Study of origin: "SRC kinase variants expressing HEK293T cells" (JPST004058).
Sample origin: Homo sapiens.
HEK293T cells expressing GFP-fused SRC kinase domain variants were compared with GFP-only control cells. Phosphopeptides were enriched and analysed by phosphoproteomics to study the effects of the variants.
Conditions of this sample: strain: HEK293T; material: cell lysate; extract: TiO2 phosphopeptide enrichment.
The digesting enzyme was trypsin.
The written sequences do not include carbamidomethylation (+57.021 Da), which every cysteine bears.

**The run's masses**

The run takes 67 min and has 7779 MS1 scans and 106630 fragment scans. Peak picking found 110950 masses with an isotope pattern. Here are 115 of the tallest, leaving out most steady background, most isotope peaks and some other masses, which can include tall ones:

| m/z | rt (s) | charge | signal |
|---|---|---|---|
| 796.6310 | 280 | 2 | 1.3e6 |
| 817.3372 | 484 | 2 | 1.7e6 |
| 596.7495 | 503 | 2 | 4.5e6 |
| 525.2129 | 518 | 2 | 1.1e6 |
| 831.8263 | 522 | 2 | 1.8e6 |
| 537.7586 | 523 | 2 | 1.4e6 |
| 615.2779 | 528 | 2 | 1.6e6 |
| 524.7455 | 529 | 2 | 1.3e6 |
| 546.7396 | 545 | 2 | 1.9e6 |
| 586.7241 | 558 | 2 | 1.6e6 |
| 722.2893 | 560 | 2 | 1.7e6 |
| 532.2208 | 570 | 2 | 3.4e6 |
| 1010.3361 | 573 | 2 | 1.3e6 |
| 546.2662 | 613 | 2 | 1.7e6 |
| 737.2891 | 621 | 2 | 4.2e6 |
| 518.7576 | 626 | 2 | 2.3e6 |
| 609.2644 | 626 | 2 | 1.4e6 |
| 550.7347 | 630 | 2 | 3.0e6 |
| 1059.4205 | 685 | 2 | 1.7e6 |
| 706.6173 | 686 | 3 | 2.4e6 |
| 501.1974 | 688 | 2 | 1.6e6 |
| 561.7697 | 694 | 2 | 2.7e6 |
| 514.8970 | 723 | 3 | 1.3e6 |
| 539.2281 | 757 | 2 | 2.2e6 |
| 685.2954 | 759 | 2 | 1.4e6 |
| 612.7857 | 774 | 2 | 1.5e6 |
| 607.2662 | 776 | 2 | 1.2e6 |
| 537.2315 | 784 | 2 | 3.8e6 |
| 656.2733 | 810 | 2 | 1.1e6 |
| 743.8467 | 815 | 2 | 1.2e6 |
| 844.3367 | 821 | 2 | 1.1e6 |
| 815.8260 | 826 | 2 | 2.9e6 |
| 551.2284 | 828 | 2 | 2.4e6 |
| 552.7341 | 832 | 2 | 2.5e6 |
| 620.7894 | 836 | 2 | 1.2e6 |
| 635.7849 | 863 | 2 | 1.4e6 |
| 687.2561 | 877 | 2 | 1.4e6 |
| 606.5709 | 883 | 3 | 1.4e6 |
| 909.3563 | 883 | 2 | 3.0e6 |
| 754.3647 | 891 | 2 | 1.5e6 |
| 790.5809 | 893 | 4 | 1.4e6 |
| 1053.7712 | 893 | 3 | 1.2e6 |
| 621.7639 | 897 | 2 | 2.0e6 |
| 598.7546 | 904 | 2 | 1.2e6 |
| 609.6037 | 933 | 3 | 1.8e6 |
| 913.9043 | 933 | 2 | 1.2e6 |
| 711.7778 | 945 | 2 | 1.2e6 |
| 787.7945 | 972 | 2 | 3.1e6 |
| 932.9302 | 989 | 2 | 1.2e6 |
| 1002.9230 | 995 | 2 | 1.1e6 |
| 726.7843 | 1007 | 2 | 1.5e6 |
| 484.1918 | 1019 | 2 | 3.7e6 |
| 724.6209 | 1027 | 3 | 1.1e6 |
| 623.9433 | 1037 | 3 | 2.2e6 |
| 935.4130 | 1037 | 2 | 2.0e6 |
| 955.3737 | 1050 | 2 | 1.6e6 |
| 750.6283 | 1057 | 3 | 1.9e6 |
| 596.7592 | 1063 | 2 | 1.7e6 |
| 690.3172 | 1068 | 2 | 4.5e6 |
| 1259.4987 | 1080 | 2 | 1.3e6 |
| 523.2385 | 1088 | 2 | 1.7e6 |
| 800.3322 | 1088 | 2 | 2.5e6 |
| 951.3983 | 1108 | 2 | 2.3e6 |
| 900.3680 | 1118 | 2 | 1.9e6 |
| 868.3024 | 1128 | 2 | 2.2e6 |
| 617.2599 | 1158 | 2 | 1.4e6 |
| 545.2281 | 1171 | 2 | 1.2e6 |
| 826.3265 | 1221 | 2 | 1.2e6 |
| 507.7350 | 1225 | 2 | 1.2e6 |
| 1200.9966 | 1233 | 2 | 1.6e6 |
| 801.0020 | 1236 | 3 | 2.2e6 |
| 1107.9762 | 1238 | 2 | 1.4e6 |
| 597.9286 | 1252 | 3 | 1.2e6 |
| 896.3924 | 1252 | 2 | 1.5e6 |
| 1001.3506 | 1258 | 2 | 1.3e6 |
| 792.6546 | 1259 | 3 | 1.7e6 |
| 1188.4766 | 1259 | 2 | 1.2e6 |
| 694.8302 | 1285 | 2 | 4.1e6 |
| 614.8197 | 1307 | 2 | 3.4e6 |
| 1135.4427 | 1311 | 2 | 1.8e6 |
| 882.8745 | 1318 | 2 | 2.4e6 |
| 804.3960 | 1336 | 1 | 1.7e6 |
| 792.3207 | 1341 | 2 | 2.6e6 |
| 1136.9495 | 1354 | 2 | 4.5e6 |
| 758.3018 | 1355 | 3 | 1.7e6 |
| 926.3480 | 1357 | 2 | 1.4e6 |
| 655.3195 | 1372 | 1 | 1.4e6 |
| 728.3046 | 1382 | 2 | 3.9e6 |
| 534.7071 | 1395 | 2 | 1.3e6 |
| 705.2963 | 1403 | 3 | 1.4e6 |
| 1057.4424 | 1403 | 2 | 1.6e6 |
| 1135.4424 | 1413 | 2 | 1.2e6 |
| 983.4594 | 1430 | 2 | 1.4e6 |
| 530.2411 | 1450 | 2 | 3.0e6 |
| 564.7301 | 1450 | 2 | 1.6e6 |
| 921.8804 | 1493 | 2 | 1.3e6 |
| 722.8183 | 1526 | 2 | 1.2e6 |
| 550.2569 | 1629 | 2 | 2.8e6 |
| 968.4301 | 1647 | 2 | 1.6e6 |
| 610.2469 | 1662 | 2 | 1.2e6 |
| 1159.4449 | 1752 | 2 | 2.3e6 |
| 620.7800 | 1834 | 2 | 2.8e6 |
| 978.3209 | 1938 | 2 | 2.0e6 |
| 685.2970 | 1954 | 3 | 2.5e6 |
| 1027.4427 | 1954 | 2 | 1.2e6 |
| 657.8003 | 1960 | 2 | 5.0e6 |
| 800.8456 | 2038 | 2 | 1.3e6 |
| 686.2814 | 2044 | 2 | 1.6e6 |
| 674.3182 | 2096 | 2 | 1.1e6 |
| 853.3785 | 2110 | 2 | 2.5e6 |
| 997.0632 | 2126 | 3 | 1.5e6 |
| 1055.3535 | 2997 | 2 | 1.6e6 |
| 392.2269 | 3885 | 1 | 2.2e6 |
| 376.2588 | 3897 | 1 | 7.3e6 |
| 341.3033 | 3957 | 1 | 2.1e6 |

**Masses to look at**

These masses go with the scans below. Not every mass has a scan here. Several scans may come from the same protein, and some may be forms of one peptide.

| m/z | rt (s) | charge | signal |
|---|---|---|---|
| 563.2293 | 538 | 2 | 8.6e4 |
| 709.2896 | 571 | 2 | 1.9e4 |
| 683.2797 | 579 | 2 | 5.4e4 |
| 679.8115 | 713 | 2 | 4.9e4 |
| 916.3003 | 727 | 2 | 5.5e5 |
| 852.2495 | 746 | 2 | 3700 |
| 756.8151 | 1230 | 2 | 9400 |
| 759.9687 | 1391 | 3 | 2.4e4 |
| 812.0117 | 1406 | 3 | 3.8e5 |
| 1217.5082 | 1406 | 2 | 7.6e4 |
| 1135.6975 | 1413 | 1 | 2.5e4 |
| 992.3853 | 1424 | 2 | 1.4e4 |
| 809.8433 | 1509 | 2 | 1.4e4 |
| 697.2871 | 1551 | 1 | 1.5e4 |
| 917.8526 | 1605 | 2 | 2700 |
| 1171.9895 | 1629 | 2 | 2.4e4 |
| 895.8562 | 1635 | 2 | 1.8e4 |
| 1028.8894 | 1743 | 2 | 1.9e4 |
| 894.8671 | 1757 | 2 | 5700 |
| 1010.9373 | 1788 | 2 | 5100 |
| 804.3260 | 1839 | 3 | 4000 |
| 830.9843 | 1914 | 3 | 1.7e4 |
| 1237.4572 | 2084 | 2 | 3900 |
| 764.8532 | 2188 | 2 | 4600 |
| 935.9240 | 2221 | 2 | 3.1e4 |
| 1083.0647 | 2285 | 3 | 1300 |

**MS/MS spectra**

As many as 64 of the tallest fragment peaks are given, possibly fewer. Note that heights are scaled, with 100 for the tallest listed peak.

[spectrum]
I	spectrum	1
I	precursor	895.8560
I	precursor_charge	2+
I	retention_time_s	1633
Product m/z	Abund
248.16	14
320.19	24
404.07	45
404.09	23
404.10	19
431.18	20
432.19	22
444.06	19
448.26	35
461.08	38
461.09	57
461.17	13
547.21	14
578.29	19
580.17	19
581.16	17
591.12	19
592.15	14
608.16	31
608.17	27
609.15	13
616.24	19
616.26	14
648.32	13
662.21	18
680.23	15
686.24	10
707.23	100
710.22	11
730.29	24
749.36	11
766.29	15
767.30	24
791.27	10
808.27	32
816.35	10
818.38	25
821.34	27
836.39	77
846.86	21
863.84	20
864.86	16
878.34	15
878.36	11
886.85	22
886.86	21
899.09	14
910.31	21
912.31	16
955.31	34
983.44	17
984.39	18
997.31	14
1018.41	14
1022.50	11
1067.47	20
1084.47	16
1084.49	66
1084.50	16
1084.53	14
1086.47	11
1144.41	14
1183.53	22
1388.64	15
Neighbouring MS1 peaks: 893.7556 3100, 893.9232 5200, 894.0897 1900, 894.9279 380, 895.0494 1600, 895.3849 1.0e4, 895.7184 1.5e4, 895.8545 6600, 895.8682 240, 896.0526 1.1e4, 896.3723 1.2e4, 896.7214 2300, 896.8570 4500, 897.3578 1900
Best candidate: CY(ph)GFVTM(ox)STAEEATK
Probability correct: 99%
Ion assignments: 707.23 = b5, 836.39 = y8, 1084.49 = y10, 461.09 = b3, 404.07 = b2, 955.31 = b7, 808.27 = b6, 608.16 = b4, 818.38 = y8-H2O, 886.85 = prec-H2O 2+, 1183.53 = y11, 846.86 = prec-H3PO4 2+, 431.18 = int. TAEE, 1067.47 = y10-NH3, 983.44 = y9, 248.16 = y2, 648.32 = y6, 749.36 = y7

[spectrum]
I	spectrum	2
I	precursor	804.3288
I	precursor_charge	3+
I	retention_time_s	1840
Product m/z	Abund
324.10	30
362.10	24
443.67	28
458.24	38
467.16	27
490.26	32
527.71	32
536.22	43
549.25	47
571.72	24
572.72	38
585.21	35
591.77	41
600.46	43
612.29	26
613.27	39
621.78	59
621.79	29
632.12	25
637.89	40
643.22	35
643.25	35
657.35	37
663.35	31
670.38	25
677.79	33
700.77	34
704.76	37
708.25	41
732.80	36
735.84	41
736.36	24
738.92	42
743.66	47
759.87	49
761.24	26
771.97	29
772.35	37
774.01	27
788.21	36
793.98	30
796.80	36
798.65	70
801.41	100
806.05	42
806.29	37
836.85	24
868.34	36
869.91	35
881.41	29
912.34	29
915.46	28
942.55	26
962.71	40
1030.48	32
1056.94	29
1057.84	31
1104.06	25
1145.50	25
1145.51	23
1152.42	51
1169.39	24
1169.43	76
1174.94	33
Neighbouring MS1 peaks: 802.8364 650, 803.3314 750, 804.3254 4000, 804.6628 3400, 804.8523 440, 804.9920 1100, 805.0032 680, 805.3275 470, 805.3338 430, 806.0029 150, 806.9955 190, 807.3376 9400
Best candidate: QHY(ph)LSSEDEPDDNPDVLDSR
Probability correct: 85%
Ion assignments: 801.41 = y7, 1169.43 = b9, 798.65 = prec-NH3 3+, 621.78 = y11 2+, 613.27 = y11-NH3 2+, 585.21 = b9 2+, 677.79 = y12-NH3 2+, 490.26 = y4, 1030.48 = y9, 915.46 = y8, 1145.51 = y10

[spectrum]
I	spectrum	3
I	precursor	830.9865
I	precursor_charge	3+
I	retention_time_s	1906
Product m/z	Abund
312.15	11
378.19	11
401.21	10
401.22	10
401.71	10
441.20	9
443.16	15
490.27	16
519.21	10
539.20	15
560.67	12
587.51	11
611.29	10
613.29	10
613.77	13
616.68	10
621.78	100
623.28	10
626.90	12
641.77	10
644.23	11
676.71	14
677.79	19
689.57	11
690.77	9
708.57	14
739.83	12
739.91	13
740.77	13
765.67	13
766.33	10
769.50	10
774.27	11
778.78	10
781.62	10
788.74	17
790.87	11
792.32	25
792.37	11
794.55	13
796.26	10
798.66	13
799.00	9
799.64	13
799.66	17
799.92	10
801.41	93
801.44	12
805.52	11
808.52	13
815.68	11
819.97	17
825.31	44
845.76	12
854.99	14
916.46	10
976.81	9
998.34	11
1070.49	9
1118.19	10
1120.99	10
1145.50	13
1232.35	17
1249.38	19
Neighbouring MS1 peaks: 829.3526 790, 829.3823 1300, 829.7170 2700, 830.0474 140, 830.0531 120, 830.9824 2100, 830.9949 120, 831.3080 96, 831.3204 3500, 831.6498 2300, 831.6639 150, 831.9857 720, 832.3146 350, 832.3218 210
Best candidate: QHY(ph)LS(ph)SEDEPDDNPDVLDSR
Probability correct: 35%
Lower-ranked matches: QHYLS(ph)S(ph)EDEPDDNPDVLDSR 30%; QHY(ph)LSS(ph)EDEPDDNPDVLDSR 25%
The peaks do not settle the modification site.
Ion assignments (top candidate): 621.78 = y11 2+, 801.41 = y7, 825.31 = prec-NH3 3+, 677.79 = y12-NH3 2+, 1249.38 = b9, 788.74 = b12 2+, 1232.35 = b9-NH3, 490.27 = y4, 1145.50 = y10, 560.67 = b8 2+, 845.76 = b13 2+, 401.21 = y7 2+, 401.71 = y7 2+ iso1, 616.68 = b9-NH3 2+

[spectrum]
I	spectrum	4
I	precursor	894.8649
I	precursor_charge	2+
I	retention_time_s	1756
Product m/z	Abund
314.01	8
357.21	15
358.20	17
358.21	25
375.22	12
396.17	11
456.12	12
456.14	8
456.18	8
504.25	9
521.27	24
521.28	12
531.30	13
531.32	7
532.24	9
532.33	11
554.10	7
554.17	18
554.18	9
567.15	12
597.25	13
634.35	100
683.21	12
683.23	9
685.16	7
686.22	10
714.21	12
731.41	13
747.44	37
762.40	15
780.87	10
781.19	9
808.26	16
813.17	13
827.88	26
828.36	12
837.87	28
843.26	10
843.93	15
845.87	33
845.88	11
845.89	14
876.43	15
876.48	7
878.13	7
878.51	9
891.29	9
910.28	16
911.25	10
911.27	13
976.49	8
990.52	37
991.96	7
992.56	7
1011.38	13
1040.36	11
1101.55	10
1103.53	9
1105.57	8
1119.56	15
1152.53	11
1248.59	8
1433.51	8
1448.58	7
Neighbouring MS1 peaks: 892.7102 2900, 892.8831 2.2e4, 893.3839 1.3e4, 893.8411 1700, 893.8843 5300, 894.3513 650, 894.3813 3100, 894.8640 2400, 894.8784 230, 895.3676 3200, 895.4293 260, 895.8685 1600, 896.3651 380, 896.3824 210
Best candidate: ES(ph)EDEENEIIYNPK
Probability correct: 99%
Ion assignments: 634.35 = y5, 747.44 = y6, 990.52 = y8, 845.87 = prec-H3PO4 2+, 358.21 = y3, 521.27 = y4, 1119.56 = y9, 1101.55 = y9-H2O, 781.19 = b6-H2O, 504.25 = y4-NH3, 1248.59 = y10, 876.48 = y7

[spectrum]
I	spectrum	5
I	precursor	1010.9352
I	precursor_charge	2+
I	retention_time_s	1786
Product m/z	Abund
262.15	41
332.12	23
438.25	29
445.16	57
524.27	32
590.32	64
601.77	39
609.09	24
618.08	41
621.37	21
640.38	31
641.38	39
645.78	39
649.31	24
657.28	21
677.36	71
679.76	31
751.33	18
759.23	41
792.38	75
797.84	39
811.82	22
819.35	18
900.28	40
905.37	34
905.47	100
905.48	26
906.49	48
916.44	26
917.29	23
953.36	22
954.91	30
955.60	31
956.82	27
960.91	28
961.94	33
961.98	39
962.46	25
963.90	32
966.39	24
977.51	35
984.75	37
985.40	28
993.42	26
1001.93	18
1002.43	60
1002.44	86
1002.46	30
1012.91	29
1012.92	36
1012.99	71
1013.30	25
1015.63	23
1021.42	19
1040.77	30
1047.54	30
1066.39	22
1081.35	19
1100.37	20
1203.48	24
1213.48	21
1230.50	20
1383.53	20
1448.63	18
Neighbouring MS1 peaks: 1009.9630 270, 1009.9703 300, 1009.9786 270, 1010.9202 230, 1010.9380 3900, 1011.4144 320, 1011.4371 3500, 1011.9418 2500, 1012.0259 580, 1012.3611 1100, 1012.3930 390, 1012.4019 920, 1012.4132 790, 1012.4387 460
Best candidate: NSENQTY(ph)QALDSLNTSR
Probability correct: 75%
Lower-ranked matches: NSENQT(ph)YQALDSLNTSR 20%
The peaks do not settle the modification site.
Ion assignments (top candidate): 905.47 = y8, 792.38 = y7, 677.36 = y6, 590.32 = y5, 1002.43 = prec-NH3 2+, 445.16 = b4, 262.15 = y2, 900.28 = b7-NH3, 961.94 = prec-H3PO4 2+, 917.29 = b7, 1448.63 = y12, 1001.93 = prec-H2O 2+

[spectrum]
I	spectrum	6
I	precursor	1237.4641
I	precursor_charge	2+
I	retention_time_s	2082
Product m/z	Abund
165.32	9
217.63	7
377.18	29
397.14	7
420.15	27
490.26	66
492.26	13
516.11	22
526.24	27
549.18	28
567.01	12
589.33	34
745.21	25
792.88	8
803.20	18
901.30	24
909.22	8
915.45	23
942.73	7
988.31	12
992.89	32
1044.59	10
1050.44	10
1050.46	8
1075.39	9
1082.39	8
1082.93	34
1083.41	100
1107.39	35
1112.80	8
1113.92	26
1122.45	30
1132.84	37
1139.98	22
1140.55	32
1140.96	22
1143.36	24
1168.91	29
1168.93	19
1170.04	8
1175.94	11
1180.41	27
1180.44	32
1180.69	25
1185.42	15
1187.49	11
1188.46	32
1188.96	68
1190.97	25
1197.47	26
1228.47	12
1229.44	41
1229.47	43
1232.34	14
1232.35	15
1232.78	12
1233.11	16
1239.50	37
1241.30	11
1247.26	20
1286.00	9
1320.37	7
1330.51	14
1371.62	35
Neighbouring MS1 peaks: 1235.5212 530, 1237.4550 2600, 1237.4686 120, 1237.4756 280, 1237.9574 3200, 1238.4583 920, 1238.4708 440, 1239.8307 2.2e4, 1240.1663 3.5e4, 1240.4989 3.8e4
Against scan 2, this peptide measures about 62.95 Da heavier. The peaks in common include scan 2's y4 and y8. Moved by the same mass: scan 2's b9 to 1232.35.
Best candidate: (pyro)-QHY(ph)LS(ph)SEDEPDDNPDVLDSR
Probability correct: 55%
Lower-ranked matches: (pyro)-QHY(ph)LSS(ph)EDEPDDNPDVLDSR 25%; (pyro)-QHYLS(ph)S(ph)EDEPDDNPDVLDSR 10%
The peaks do not settle the modification site.
Ion assignments (top candidate): 1188.96 = prec-H3PO4 2+ iso1, 490.26 = y4, 589.33 = y5, 1188.46 = prec-H3PO4 2+, 377.18 = y3, 915.45 = y8, 1232.35 = b9

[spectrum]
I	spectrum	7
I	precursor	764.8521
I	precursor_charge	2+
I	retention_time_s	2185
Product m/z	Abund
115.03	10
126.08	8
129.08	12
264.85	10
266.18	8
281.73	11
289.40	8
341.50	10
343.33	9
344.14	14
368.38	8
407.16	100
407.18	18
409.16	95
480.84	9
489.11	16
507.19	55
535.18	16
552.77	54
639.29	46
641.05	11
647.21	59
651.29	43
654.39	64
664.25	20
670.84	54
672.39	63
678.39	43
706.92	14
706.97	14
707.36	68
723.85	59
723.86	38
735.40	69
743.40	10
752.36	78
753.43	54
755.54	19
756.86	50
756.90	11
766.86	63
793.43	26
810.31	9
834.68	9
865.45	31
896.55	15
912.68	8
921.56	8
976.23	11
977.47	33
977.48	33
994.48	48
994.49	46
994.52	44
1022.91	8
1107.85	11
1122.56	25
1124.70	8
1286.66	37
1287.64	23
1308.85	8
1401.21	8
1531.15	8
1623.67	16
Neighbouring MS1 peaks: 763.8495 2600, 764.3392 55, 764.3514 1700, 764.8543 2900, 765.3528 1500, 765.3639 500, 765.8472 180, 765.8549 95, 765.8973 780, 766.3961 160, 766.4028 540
Best candidate: QDYQEILDS(ph)PIK
Probability correct: 90%
Ion assignments: 407.16 = b3, 752.36 = y6, 654.39 = y6-H3PO4, 552.77 = y9-H2O 2+, 639.29 = y5, 994.49 = y8, 977.47 = y8-NH3, 865.45 = y7, 1122.56 = y9, 664.25 = b5

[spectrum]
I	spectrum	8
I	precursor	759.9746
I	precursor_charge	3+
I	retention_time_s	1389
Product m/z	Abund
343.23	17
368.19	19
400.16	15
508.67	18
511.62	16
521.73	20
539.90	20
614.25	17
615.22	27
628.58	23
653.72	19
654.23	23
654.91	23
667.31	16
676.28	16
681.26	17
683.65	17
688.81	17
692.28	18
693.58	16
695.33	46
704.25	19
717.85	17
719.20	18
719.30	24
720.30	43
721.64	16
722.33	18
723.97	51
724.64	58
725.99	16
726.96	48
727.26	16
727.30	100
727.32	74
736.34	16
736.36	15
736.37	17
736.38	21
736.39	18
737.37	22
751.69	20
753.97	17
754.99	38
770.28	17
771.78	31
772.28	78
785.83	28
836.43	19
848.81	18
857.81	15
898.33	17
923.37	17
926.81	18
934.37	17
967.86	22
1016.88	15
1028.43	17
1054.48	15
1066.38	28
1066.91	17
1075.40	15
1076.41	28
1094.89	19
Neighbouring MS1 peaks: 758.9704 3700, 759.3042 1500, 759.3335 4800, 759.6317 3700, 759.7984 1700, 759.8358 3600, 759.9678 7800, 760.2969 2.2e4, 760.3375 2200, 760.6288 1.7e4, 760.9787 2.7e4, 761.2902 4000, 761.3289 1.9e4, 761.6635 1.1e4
Best candidate: KSEAGHASS(ph)PDS(ph)EVTSLCQK
Probability correct: 25%
Lower-ranked matches: KSEAGHAS(ph)S(ph)PDSEVTSLCQK 15%; KSEAGHAS(ph)SPDS(ph)EVTSLCQK 10%; KS(ph)EAGHASS(ph)PDSEVTSLCQK 5%
The peaks do not settle the modification site.
Ion assignments (top candidate): 727.32 = prec-H3PO4 3+, 771.78 = b14 2+, 785.83 = y14-H3PO4 2+, 1066.91 = y19-NH3 2+, 736.37 = y6, 753.97 = prec-H2O 3+, 1075.40 = y19 2+

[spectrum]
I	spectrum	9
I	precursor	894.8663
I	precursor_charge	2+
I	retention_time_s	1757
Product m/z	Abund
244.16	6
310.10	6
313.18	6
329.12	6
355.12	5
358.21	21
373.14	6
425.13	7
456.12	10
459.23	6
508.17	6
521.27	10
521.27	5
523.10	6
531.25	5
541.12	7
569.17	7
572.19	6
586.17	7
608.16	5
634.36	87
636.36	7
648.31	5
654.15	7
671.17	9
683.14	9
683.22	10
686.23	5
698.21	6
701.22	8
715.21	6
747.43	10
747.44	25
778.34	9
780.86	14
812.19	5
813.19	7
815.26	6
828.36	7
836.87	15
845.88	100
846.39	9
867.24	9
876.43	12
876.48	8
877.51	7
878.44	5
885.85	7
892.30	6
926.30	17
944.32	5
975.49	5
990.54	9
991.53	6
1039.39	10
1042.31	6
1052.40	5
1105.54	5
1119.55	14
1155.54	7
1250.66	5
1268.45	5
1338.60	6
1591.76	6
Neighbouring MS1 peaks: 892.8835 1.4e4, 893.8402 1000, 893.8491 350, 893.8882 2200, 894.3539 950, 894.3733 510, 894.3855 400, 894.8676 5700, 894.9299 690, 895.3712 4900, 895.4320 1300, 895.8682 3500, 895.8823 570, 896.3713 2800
The same precursor as scan 4 and at about the same time. Shared peaks include scan 4's y3, y4, y5, y6, y7, y8 and y9.
Best candidate: ES(ph)EDEENEIIYNPK
Probability correct: 99%
Ion assignments: 845.88 = prec-H3PO4 2+, 634.36 = y5, 747.44 = y6, 358.21 = y3, 1119.55 = y9, 990.54 = y8, 876.48 = y7, 701.22 = b6-H3PO4, 885.85 = prec-H2O 2+, 541.12 = b4, 572.19 = b5-H3PO4, 815.26 = b7-H3PO4, 523.10 = b4-H2O, 244.16 = y2, 944.32 = b8-H3PO4, 521.27 = y4, 1268.45 = b10

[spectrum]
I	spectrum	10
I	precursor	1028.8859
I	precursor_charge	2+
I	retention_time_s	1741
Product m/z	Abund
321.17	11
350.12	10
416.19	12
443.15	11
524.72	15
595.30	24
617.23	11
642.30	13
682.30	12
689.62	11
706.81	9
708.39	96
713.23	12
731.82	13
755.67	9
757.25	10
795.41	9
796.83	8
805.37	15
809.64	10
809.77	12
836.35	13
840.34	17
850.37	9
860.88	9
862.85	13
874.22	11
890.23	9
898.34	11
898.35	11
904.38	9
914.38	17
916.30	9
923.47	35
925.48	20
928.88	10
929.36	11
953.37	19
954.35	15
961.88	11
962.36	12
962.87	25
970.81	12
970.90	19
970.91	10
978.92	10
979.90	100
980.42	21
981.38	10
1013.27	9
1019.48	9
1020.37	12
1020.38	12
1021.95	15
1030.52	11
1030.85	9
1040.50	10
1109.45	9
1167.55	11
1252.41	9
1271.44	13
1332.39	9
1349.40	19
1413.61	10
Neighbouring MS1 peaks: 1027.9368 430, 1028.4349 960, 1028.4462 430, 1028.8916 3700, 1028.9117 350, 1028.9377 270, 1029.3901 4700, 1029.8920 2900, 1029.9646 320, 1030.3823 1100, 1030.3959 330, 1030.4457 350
Best candidate: RYFQISQDEDES(ph)ESED
Probability correct: 55%
Lower-ranked matches: RYFQISQDEDESES(ph)ED 5%
The peaks do not settle the modification site.
Ion assignments (top candidate): 979.90 = prec-H3PO4 2+, 708.39 = b5, 923.47 = b7, 962.87 = b15 2+ iso1, 595.30 = b4, 953.37 = b15-H2O 2+, 1349.40 = y11, 1020.37 = prec-NH3 2+, 962.36 = b15 2+, 1167.55 = b9, 350.12 = y3, 1332.39 = y11-NH3, 795.41 = b6, 890.23 = y7

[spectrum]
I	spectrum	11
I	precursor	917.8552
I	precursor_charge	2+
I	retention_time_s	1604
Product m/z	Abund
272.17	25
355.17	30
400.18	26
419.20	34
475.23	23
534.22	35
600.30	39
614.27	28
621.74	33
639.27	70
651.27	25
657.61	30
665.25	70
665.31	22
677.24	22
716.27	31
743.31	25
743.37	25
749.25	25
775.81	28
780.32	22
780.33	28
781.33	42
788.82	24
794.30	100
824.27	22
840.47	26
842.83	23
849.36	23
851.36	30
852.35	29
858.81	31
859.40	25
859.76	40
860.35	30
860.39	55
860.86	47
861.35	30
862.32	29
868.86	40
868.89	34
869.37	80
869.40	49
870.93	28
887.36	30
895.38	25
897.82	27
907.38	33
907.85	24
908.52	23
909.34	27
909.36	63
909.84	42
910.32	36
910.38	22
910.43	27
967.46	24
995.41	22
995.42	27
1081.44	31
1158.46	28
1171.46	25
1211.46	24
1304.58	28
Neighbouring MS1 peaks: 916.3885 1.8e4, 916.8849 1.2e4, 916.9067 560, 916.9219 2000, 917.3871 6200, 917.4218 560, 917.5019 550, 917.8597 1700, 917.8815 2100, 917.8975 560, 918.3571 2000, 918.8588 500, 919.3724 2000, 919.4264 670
Best candidate: QLSES(ph)ESSLEMDDER
Probability correct: 65%
Lower-ranked matches: QLS(ph)ESESSLEMDDER 30%
The peaks do not settle the modification site.
Ion assignments (top candidate): 794.30 = y6, 869.37 = prec-H3PO4 2+ iso1, 665.25 = y5, 909.84 = prec-NH3 2+ iso1, 868.86 = prec-H3PO4 2+, 910.32 = b8-H2O, 534.22 = y4, 907.38 = y7, 1081.44 = y9, 909.34 = prec-NH3 2+, 743.31 = b7-H3PO4, 824.27 = b7-NH3

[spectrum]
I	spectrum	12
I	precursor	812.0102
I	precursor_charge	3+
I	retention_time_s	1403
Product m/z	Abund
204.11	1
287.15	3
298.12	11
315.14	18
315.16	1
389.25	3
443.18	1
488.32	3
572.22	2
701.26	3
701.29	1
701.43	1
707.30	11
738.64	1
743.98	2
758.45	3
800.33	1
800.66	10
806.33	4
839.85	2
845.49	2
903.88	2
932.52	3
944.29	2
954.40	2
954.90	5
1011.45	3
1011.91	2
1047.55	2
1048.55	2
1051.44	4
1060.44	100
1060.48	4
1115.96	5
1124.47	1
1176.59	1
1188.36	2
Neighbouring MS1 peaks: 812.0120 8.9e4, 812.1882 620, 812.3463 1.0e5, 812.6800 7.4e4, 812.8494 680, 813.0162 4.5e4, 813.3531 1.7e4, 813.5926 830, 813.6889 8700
Best candidate: WQPDTEEEY(ph)EDSSGNVVNKK
Probability correct: 95%
Ion assignments: 1060.44 = y18 2+, 315.14 = b2, 298.12 = b2-NH3, 707.30 = y18 3+, 1115.96 = y19-NH3 2+, 1051.44 = y18-H2O 2+, 806.33 = prec-NH3 3+, 389.25 = y3, 932.52 = y9, 287.15 = a2, 488.32 = y4, 701.26 = int. PDTEEE, 758.45 = y7, 1011.91 = y17 2+, 845.49 = y8, 903.88 = y15 2+, 954.40 = y16 2+, 572.22 = int. PDTEE, 1048.55 = y10 iso1, 1047.55 = y10, 1176.59 = y11, 701.43 = y6, 443.18 = int. PDTE, 1124.47 = y19 2+

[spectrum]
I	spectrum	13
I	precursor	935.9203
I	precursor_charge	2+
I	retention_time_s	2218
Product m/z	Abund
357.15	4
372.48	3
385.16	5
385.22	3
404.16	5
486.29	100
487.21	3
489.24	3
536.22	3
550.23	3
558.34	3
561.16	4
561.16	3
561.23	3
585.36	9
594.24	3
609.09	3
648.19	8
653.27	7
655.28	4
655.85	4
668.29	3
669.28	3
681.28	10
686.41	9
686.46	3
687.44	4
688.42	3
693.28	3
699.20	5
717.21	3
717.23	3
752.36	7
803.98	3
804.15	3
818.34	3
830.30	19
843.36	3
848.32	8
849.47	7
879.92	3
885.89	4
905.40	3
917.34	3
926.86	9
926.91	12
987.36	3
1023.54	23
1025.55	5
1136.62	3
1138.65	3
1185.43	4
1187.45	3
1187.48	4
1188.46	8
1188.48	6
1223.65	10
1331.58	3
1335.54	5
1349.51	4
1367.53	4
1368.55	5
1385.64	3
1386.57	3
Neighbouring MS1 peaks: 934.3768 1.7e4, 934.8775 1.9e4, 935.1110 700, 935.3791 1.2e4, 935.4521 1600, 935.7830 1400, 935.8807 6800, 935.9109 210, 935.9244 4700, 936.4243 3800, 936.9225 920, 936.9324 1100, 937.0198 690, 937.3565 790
Best candidate: TTY(ph)DSSLSSYTVPLEK
Probability correct: 95%
Ion assignments: 486.29 = y4, 1023.54 = y9, 830.30 = b7-H2O, 926.91 = prec-H2O 2+, 1223.65 = y11, 686.41 = y6, 585.36 = y5, 648.19 = b5, 848.32 = b7, 849.47 = y7, 1367.53 = b12-H2O, 1185.43 = b10, 655.85 = y12 2+, 561.16 = b4, 717.21 = b6-H2O, 1136.62 = y10

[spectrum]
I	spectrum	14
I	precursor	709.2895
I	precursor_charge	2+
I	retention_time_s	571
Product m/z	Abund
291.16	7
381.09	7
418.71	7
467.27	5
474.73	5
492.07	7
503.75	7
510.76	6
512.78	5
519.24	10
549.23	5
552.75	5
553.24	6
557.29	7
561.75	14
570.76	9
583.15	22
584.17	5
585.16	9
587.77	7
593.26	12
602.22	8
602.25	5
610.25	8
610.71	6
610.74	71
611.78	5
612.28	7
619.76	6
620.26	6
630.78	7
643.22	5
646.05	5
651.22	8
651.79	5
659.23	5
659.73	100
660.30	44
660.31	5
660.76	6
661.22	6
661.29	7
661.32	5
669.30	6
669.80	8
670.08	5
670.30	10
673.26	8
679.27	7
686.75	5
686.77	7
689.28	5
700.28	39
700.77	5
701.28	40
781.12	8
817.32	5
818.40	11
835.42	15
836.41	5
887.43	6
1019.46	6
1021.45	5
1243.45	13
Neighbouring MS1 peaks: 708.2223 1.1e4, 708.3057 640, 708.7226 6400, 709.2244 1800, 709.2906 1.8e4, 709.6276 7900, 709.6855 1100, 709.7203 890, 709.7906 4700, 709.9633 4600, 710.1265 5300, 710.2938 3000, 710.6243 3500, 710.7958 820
Best candidate: Y(ph)HSDFNRQDR
Probability correct: 90%
Ion assignments: 660.30 = prec-H3PO4 2+, 700.28 = prec-H2O 2+, 583.15 = b4, 835.42 = y6, 1243.45 = b9, 818.40 = y6-NH3, 519.24 = y8 2+, 587.77 = y9 2+, 557.29 = y4-NH3, 381.09 = b2, 1019.46 = y8-H2O, 700.77 = prec-NH3 2+

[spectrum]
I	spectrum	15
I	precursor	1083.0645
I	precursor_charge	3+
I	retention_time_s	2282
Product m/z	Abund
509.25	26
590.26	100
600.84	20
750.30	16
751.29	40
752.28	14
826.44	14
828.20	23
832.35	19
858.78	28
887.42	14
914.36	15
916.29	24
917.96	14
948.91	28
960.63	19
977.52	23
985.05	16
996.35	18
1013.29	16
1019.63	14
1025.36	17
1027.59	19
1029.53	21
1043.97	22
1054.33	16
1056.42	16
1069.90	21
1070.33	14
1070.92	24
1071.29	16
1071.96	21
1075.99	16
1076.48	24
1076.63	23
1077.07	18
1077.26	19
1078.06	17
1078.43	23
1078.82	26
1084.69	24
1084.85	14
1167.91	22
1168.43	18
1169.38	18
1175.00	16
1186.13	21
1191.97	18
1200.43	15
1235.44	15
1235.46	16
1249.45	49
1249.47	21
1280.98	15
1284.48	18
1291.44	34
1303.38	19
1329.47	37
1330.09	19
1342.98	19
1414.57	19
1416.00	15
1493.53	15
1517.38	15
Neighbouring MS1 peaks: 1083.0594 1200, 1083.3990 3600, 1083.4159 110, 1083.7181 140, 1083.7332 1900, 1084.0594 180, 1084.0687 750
Best candidate: DEEDGKDSDEAEDAELY(ph)DDLYCPACDK
Probability correct: 25%
Lower-ranked matches: DEEDGKDSDEAEDAELYDDLY(ph)CPACDK 20%; DEEDGKDS(ph)DEAEDAELYDDLYCPACDK 10%
The peaks do not settle the modification site.
Ion assignments (top candidate): 590.26 = y5, 1249.45 = b21 2+, 1329.47 = b22 2+, 1167.91 = b20 2+, 996.35 = b17 2+, 1077.07 = prec-H2O 3+, 750.30 = y6, 1493.53 = b25 2+

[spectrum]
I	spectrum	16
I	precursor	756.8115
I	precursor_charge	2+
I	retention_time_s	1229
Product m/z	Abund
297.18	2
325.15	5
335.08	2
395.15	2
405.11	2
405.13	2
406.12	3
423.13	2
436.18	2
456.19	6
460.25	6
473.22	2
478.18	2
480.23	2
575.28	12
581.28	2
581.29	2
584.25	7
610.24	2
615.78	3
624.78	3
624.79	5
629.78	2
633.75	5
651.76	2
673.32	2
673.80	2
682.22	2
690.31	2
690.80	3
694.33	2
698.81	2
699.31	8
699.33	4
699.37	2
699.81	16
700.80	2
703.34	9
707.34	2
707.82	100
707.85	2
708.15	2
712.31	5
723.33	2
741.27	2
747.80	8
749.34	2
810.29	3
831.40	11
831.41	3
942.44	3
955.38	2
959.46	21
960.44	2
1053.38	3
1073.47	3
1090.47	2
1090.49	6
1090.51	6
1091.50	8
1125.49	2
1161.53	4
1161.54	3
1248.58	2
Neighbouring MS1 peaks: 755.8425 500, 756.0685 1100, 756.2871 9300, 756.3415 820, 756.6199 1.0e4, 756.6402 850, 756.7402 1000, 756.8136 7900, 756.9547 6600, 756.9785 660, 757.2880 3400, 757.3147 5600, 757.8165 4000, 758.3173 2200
Best candidate: S(ph)PSAMQQQDGLDR
Probability correct: 99%
Ion assignments: 707.82 = prec-H3PO4 2+, 959.46 = y8, 575.28 = y5, 831.40 = y7, 703.34 = y6, 747.80 = prec-H2O 2+, 584.25 = b6-H3PO4, 460.25 = y4, 1090.49 = y9, 456.19 = b5-H3PO4, 712.31 = b7-H3PO4, 624.79 = y11 2+, 325.15 = b4-H3PO4, 1161.53 = y10, 810.29 = b7, 615.78 = y11-H2O 2+, 942.44 = y8-NH3, 1073.47 = y9-NH3, 1053.38 = b9, 682.22 = b6, 955.38 = b9-H3PO4, 1248.58 = y11, 581.28 = y10 2+, 673.32 = y12 2+, 423.13 = b4, 480.23 = y8 2+, 1125.49 = b11-H3PO4, 405.11 = b4-H2O

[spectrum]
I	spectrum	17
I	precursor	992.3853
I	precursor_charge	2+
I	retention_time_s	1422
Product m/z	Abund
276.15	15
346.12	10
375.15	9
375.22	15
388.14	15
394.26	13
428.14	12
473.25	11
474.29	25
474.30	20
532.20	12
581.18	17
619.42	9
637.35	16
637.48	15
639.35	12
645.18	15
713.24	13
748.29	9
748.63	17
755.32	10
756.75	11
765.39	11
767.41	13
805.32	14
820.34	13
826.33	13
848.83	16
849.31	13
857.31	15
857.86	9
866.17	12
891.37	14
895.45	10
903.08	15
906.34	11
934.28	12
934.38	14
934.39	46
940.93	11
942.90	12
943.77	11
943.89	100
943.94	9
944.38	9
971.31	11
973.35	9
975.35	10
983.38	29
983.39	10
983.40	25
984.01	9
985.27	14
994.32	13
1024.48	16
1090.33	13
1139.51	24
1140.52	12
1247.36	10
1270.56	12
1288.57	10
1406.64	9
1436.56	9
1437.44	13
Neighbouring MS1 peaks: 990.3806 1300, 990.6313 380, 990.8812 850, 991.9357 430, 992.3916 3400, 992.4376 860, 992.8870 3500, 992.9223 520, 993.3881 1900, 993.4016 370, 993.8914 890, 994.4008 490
Best candidate: TADSSS(ph)SEDEEEYVVEK
Probability correct: 40%
Lower-ranked matches: TADSS(ph)SSEDEEEYVVEK 30%; TADSSSS(ph)EDEEEYVVEK 25%
The peaks do not settle the modification site.
Ion assignments (top candidate): 983.38 = prec-H2O 2+, 474.29 = y4, 1139.51 = y9, 1024.48 = y8, 637.35 = y5, 848.83 = y14 2+, 375.22 = y3, 276.15 = y2, 805.32 = y13 2+, 906.34 = y15 2+, 895.45 = y7, 375.15 = b4

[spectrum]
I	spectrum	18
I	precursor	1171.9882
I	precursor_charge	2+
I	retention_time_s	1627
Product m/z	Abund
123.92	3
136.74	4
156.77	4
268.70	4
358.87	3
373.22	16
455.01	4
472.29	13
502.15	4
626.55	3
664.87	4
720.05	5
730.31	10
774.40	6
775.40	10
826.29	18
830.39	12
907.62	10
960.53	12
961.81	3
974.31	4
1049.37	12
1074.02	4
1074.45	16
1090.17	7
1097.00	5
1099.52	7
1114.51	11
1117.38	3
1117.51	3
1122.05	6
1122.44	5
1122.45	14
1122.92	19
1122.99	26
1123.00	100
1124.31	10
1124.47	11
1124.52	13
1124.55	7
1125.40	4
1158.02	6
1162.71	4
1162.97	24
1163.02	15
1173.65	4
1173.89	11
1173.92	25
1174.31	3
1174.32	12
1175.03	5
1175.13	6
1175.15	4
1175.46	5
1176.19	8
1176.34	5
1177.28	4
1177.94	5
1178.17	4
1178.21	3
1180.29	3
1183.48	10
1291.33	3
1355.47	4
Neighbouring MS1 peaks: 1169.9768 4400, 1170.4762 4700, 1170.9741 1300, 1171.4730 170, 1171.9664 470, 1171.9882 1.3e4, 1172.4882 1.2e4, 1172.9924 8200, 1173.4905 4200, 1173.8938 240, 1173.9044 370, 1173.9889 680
Best candidate: no reliable match

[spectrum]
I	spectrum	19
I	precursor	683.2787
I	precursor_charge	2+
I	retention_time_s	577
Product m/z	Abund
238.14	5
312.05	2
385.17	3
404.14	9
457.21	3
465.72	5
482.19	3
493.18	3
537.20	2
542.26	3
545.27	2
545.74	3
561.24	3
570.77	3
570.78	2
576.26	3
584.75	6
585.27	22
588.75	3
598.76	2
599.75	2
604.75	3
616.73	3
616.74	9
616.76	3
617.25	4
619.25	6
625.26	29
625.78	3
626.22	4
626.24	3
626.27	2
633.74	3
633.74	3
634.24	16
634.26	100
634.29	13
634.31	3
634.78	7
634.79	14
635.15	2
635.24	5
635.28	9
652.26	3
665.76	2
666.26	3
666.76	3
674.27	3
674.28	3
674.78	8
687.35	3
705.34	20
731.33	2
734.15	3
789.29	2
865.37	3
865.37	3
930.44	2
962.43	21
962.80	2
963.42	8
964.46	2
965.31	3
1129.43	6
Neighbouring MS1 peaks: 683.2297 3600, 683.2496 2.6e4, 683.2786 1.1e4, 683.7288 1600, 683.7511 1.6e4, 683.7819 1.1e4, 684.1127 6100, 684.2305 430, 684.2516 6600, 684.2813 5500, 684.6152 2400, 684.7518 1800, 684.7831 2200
Best candidate: VHS(ph)PCPTSGSEK
Probability correct: 99%
Ion assignments: 962.43 = y9, 705.34 = y7, 634.79 = prec-H3PO4 2+ iso1, 634.29 = prec-H3PO4 2+, 404.14 = b3, 674.78 = prec-NH3 2+, 1129.43 = y10, 584.75 = y11-H3PO4 2+, 493.18 = b9-H2O 2+, 674.27 = prec-H2O 2+, 865.37 = y8, 561.24 = b11-H3PO4 2+, 633.74 = y11 2+

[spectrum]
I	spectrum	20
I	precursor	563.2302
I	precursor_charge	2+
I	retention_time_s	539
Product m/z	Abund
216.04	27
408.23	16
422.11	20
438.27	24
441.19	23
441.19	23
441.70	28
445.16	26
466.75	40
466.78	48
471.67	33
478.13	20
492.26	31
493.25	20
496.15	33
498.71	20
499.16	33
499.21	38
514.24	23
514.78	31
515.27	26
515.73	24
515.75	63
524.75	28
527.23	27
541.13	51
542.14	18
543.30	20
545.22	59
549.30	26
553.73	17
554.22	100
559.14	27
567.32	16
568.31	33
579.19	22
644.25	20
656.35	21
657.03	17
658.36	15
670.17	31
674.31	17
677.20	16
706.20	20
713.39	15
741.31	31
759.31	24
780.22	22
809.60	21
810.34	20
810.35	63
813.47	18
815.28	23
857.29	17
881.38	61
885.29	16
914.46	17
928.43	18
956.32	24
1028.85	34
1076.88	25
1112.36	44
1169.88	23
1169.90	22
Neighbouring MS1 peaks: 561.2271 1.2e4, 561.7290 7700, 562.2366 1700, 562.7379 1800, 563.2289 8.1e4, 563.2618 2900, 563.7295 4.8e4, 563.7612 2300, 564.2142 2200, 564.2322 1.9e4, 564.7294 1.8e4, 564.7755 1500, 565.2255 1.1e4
Best candidate: EDAY(ph)EYKK
Probability correct: 99%
Ion assignments: 554.22 = prec-H2O 2+, 881.38 = y6, 541.13 = b4-H2O, 670.17 = b5-H2O, 559.14 = b4, 549.30 = y4-H2O, 438.27 = y3, 441.19 = y6 2+, 514.24 = prec-H3PO4 2+, 810.34 = y5, 498.71 = y7 2+, 567.32 = y4

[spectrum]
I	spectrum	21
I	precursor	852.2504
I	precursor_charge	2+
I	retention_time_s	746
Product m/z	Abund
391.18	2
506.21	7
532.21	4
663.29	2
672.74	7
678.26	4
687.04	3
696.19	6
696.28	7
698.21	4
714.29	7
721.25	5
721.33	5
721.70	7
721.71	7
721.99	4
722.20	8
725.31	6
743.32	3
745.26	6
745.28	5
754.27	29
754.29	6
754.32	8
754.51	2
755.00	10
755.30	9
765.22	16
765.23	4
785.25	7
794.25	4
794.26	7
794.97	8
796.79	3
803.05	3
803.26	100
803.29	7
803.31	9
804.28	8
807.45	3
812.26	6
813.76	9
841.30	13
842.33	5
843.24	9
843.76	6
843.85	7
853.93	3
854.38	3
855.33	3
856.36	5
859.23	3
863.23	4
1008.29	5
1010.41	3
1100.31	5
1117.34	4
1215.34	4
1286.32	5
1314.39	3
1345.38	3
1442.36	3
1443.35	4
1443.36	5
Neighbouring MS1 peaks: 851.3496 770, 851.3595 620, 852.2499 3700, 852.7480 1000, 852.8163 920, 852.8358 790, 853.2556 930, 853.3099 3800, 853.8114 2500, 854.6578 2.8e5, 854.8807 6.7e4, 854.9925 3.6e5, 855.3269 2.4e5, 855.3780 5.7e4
Best candidate: FDHES(ph)S(ph)PGT(ph)DEDK
Probability correct: 60%
Ion assignments: 803.26 = prec-H3PO4 2+, 765.22 = b6-H3PO4, 841.30 = y7, 843.24 = prec-H2O 2+, 506.21 = y4, 696.19 = b5, 1100.31 = b9-H3PO4, 1008.29 = y8, 1286.32 = y10-H2O, 1215.34 = b10-H3PO4, 743.32 = y7-H3PO4, 1442.36 = b11, 391.18 = y3

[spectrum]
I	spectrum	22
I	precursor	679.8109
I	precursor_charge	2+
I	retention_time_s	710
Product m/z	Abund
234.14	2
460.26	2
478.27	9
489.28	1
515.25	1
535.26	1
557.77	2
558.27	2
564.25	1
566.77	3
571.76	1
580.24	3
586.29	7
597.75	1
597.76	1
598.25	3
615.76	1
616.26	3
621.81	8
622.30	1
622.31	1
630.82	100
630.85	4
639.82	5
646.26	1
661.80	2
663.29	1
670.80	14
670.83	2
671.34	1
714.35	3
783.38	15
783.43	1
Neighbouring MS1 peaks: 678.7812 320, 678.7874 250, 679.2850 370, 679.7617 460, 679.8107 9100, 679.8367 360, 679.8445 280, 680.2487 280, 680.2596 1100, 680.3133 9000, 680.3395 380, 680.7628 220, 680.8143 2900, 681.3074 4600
Best candidate: KADRDQS(ph)PFSK
Probability correct: 99%
Ion assignments: 630.82 = prec-H3PO4 2+, 783.38 = b7-H3PO4, 670.80 = prec-H2O 2+, 478.27 = y4, 586.29 = b5, 714.35 = b6, 580.24 = y9 2+, 566.77 = y10-H3PO4 2+, 558.27 = b10-H3PO4 2+ iso1, 234.14 = y2, 557.77 = b10-H3PO4 2+, 460.26 = y4-H2O, 597.75 = b10-H2O 2+, 615.76 = y10 2+

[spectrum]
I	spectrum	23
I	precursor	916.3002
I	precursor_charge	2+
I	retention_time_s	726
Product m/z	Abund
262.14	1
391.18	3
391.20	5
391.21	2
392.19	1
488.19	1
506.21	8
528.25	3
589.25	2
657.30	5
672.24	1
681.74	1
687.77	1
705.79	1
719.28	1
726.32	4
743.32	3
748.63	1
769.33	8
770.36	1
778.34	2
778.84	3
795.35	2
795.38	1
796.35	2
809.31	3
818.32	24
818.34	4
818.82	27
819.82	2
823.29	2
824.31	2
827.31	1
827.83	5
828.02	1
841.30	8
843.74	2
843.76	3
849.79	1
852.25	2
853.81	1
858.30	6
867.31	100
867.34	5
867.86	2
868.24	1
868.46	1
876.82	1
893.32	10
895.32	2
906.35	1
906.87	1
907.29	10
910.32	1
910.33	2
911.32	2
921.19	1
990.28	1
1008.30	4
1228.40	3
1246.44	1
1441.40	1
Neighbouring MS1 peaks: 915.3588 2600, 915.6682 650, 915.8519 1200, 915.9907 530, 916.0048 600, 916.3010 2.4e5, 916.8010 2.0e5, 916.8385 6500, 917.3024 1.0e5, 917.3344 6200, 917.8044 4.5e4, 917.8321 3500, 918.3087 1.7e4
Best candidate: KFDHES(ph)S(ph)PGT(ph)DEDK
Probability correct: 99%
Ion assignments: 867.31 = prec-H3PO4 2+, 893.32 = b7-H3PO4, 907.29 = prec-H2O 2+, 506.21 = y4, 841.30 = y7, 657.30 = b5, 391.20 = b3, 726.32 = b6-H3PO4, 1008.30 = y8, 743.32 = y7-H3PO4, 391.18 = y3, 528.25 = b4, 1228.40 = b10-H3PO4, 843.74 = y13-NH3 2+, 852.25 = y13 2+, 823.29 = y7-H2O, 824.31 = b6, 589.25 = y5-H3PO4, 1441.40 = b11, 990.28 = y8-H2O, 488.19 = y4-H2O, 910.32 = y8-H3PO4, 262.14 = y2

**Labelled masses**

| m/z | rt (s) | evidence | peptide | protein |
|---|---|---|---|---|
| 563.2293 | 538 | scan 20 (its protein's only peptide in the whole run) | EDAY(ph)EYKK | MPHOSPH10 (rests on one peptide) |
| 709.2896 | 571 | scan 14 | Y(ph)HSDFNRQDR | SAFB |
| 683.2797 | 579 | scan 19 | VHS(ph)PCPTSGSEK | RNPC3 |
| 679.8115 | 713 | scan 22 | KADRDQS(ph)PFSK | PPIG |
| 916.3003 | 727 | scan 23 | KFDHES(ph)S(ph)PGT(ph)DEDK | PPIG |
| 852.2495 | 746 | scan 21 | FDHES(ph)S(ph)PGT(ph)DEDK (uncertain) | PPIG, if the peptide is right |
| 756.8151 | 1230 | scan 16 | S(ph)PSAMQQQDGLDR | TBC1D4 |
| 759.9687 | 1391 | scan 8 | KSEAGHASS(ph)PDS(ph)EVTSLCQK (only a guess) | ZCCHC8, if the peptide is right |
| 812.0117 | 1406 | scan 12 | WQPDTEEEY(ph)EDSSGNVVNKK | SF3A3 |
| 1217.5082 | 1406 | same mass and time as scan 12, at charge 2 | WQPDTEEEY(ph)EDSSGNVVNKK | SF3A3 |
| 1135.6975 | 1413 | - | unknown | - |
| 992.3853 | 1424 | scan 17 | TADSSS(ph)SEDEEEYVVEK (site uncertain) | CBX5 |
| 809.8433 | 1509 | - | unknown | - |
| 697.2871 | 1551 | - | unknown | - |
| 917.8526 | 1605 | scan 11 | QLSES(ph)ESSLEMDDER (site uncertain) | CCDC6 |
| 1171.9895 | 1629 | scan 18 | unknown | - |
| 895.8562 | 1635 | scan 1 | CY(ph)GFVTM(ox)STAEEATK | SAFB |
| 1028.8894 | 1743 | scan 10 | RYFQISQDEDES(ph)ESED (uncertain) | RPL22L1, if the peptide is right |
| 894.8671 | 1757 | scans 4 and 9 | ES(ph)EDEENEIIYNPK | SF3A3 |
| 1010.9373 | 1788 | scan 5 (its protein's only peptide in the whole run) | NSENQTY(ph)QALDSLNTSR (site uncertain) | RAD54L (rests on one peptide) |
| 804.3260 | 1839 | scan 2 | QHY(ph)LSSEDEPDDNPDVLDSR | BOD1L1 |
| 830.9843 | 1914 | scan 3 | QHY(ph)LS(ph)SEDEPDDNPDVLDSR (site uncertain) | BOD1L1 |
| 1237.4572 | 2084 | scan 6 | (pyro)-QHY(ph)LS(ph)SEDEPDDNPDVLDSR (site uncertain) | BOD1L1 |
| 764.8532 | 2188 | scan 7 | QDYQEILDS(ph)PIK | SLC35G2 |
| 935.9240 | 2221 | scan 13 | TTY(ph)DSSLSSYTVPLEK | ATXN2L |
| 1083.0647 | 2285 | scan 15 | DEEDGKDSDEAEDAELY(ph)DDLYCPACDK (only a guess) | DNAJC21, if the peptide is right |

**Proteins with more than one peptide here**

- Scans 1 and 14: 2 peptides of Scaffold attachment factor B1 (SAFB, Q15424). These scans cover residues 448-462 and 736-745 of its 915 residues.
- Scans 4, 9 and 12: 2 peptides of Splicing factor 3A subunit 3 (SF3A3, Q12874). These scans cover residues 368-381 and 471-490 of its 501 residues.
- Scans 22 and 23: 2 peptides of Peptidyl-prolyl cis-trans isomerase G (PPIG, Q13427). These scans cover residues 681-691 and 739-752 of its 754 residues. Scan 21 may belong here too.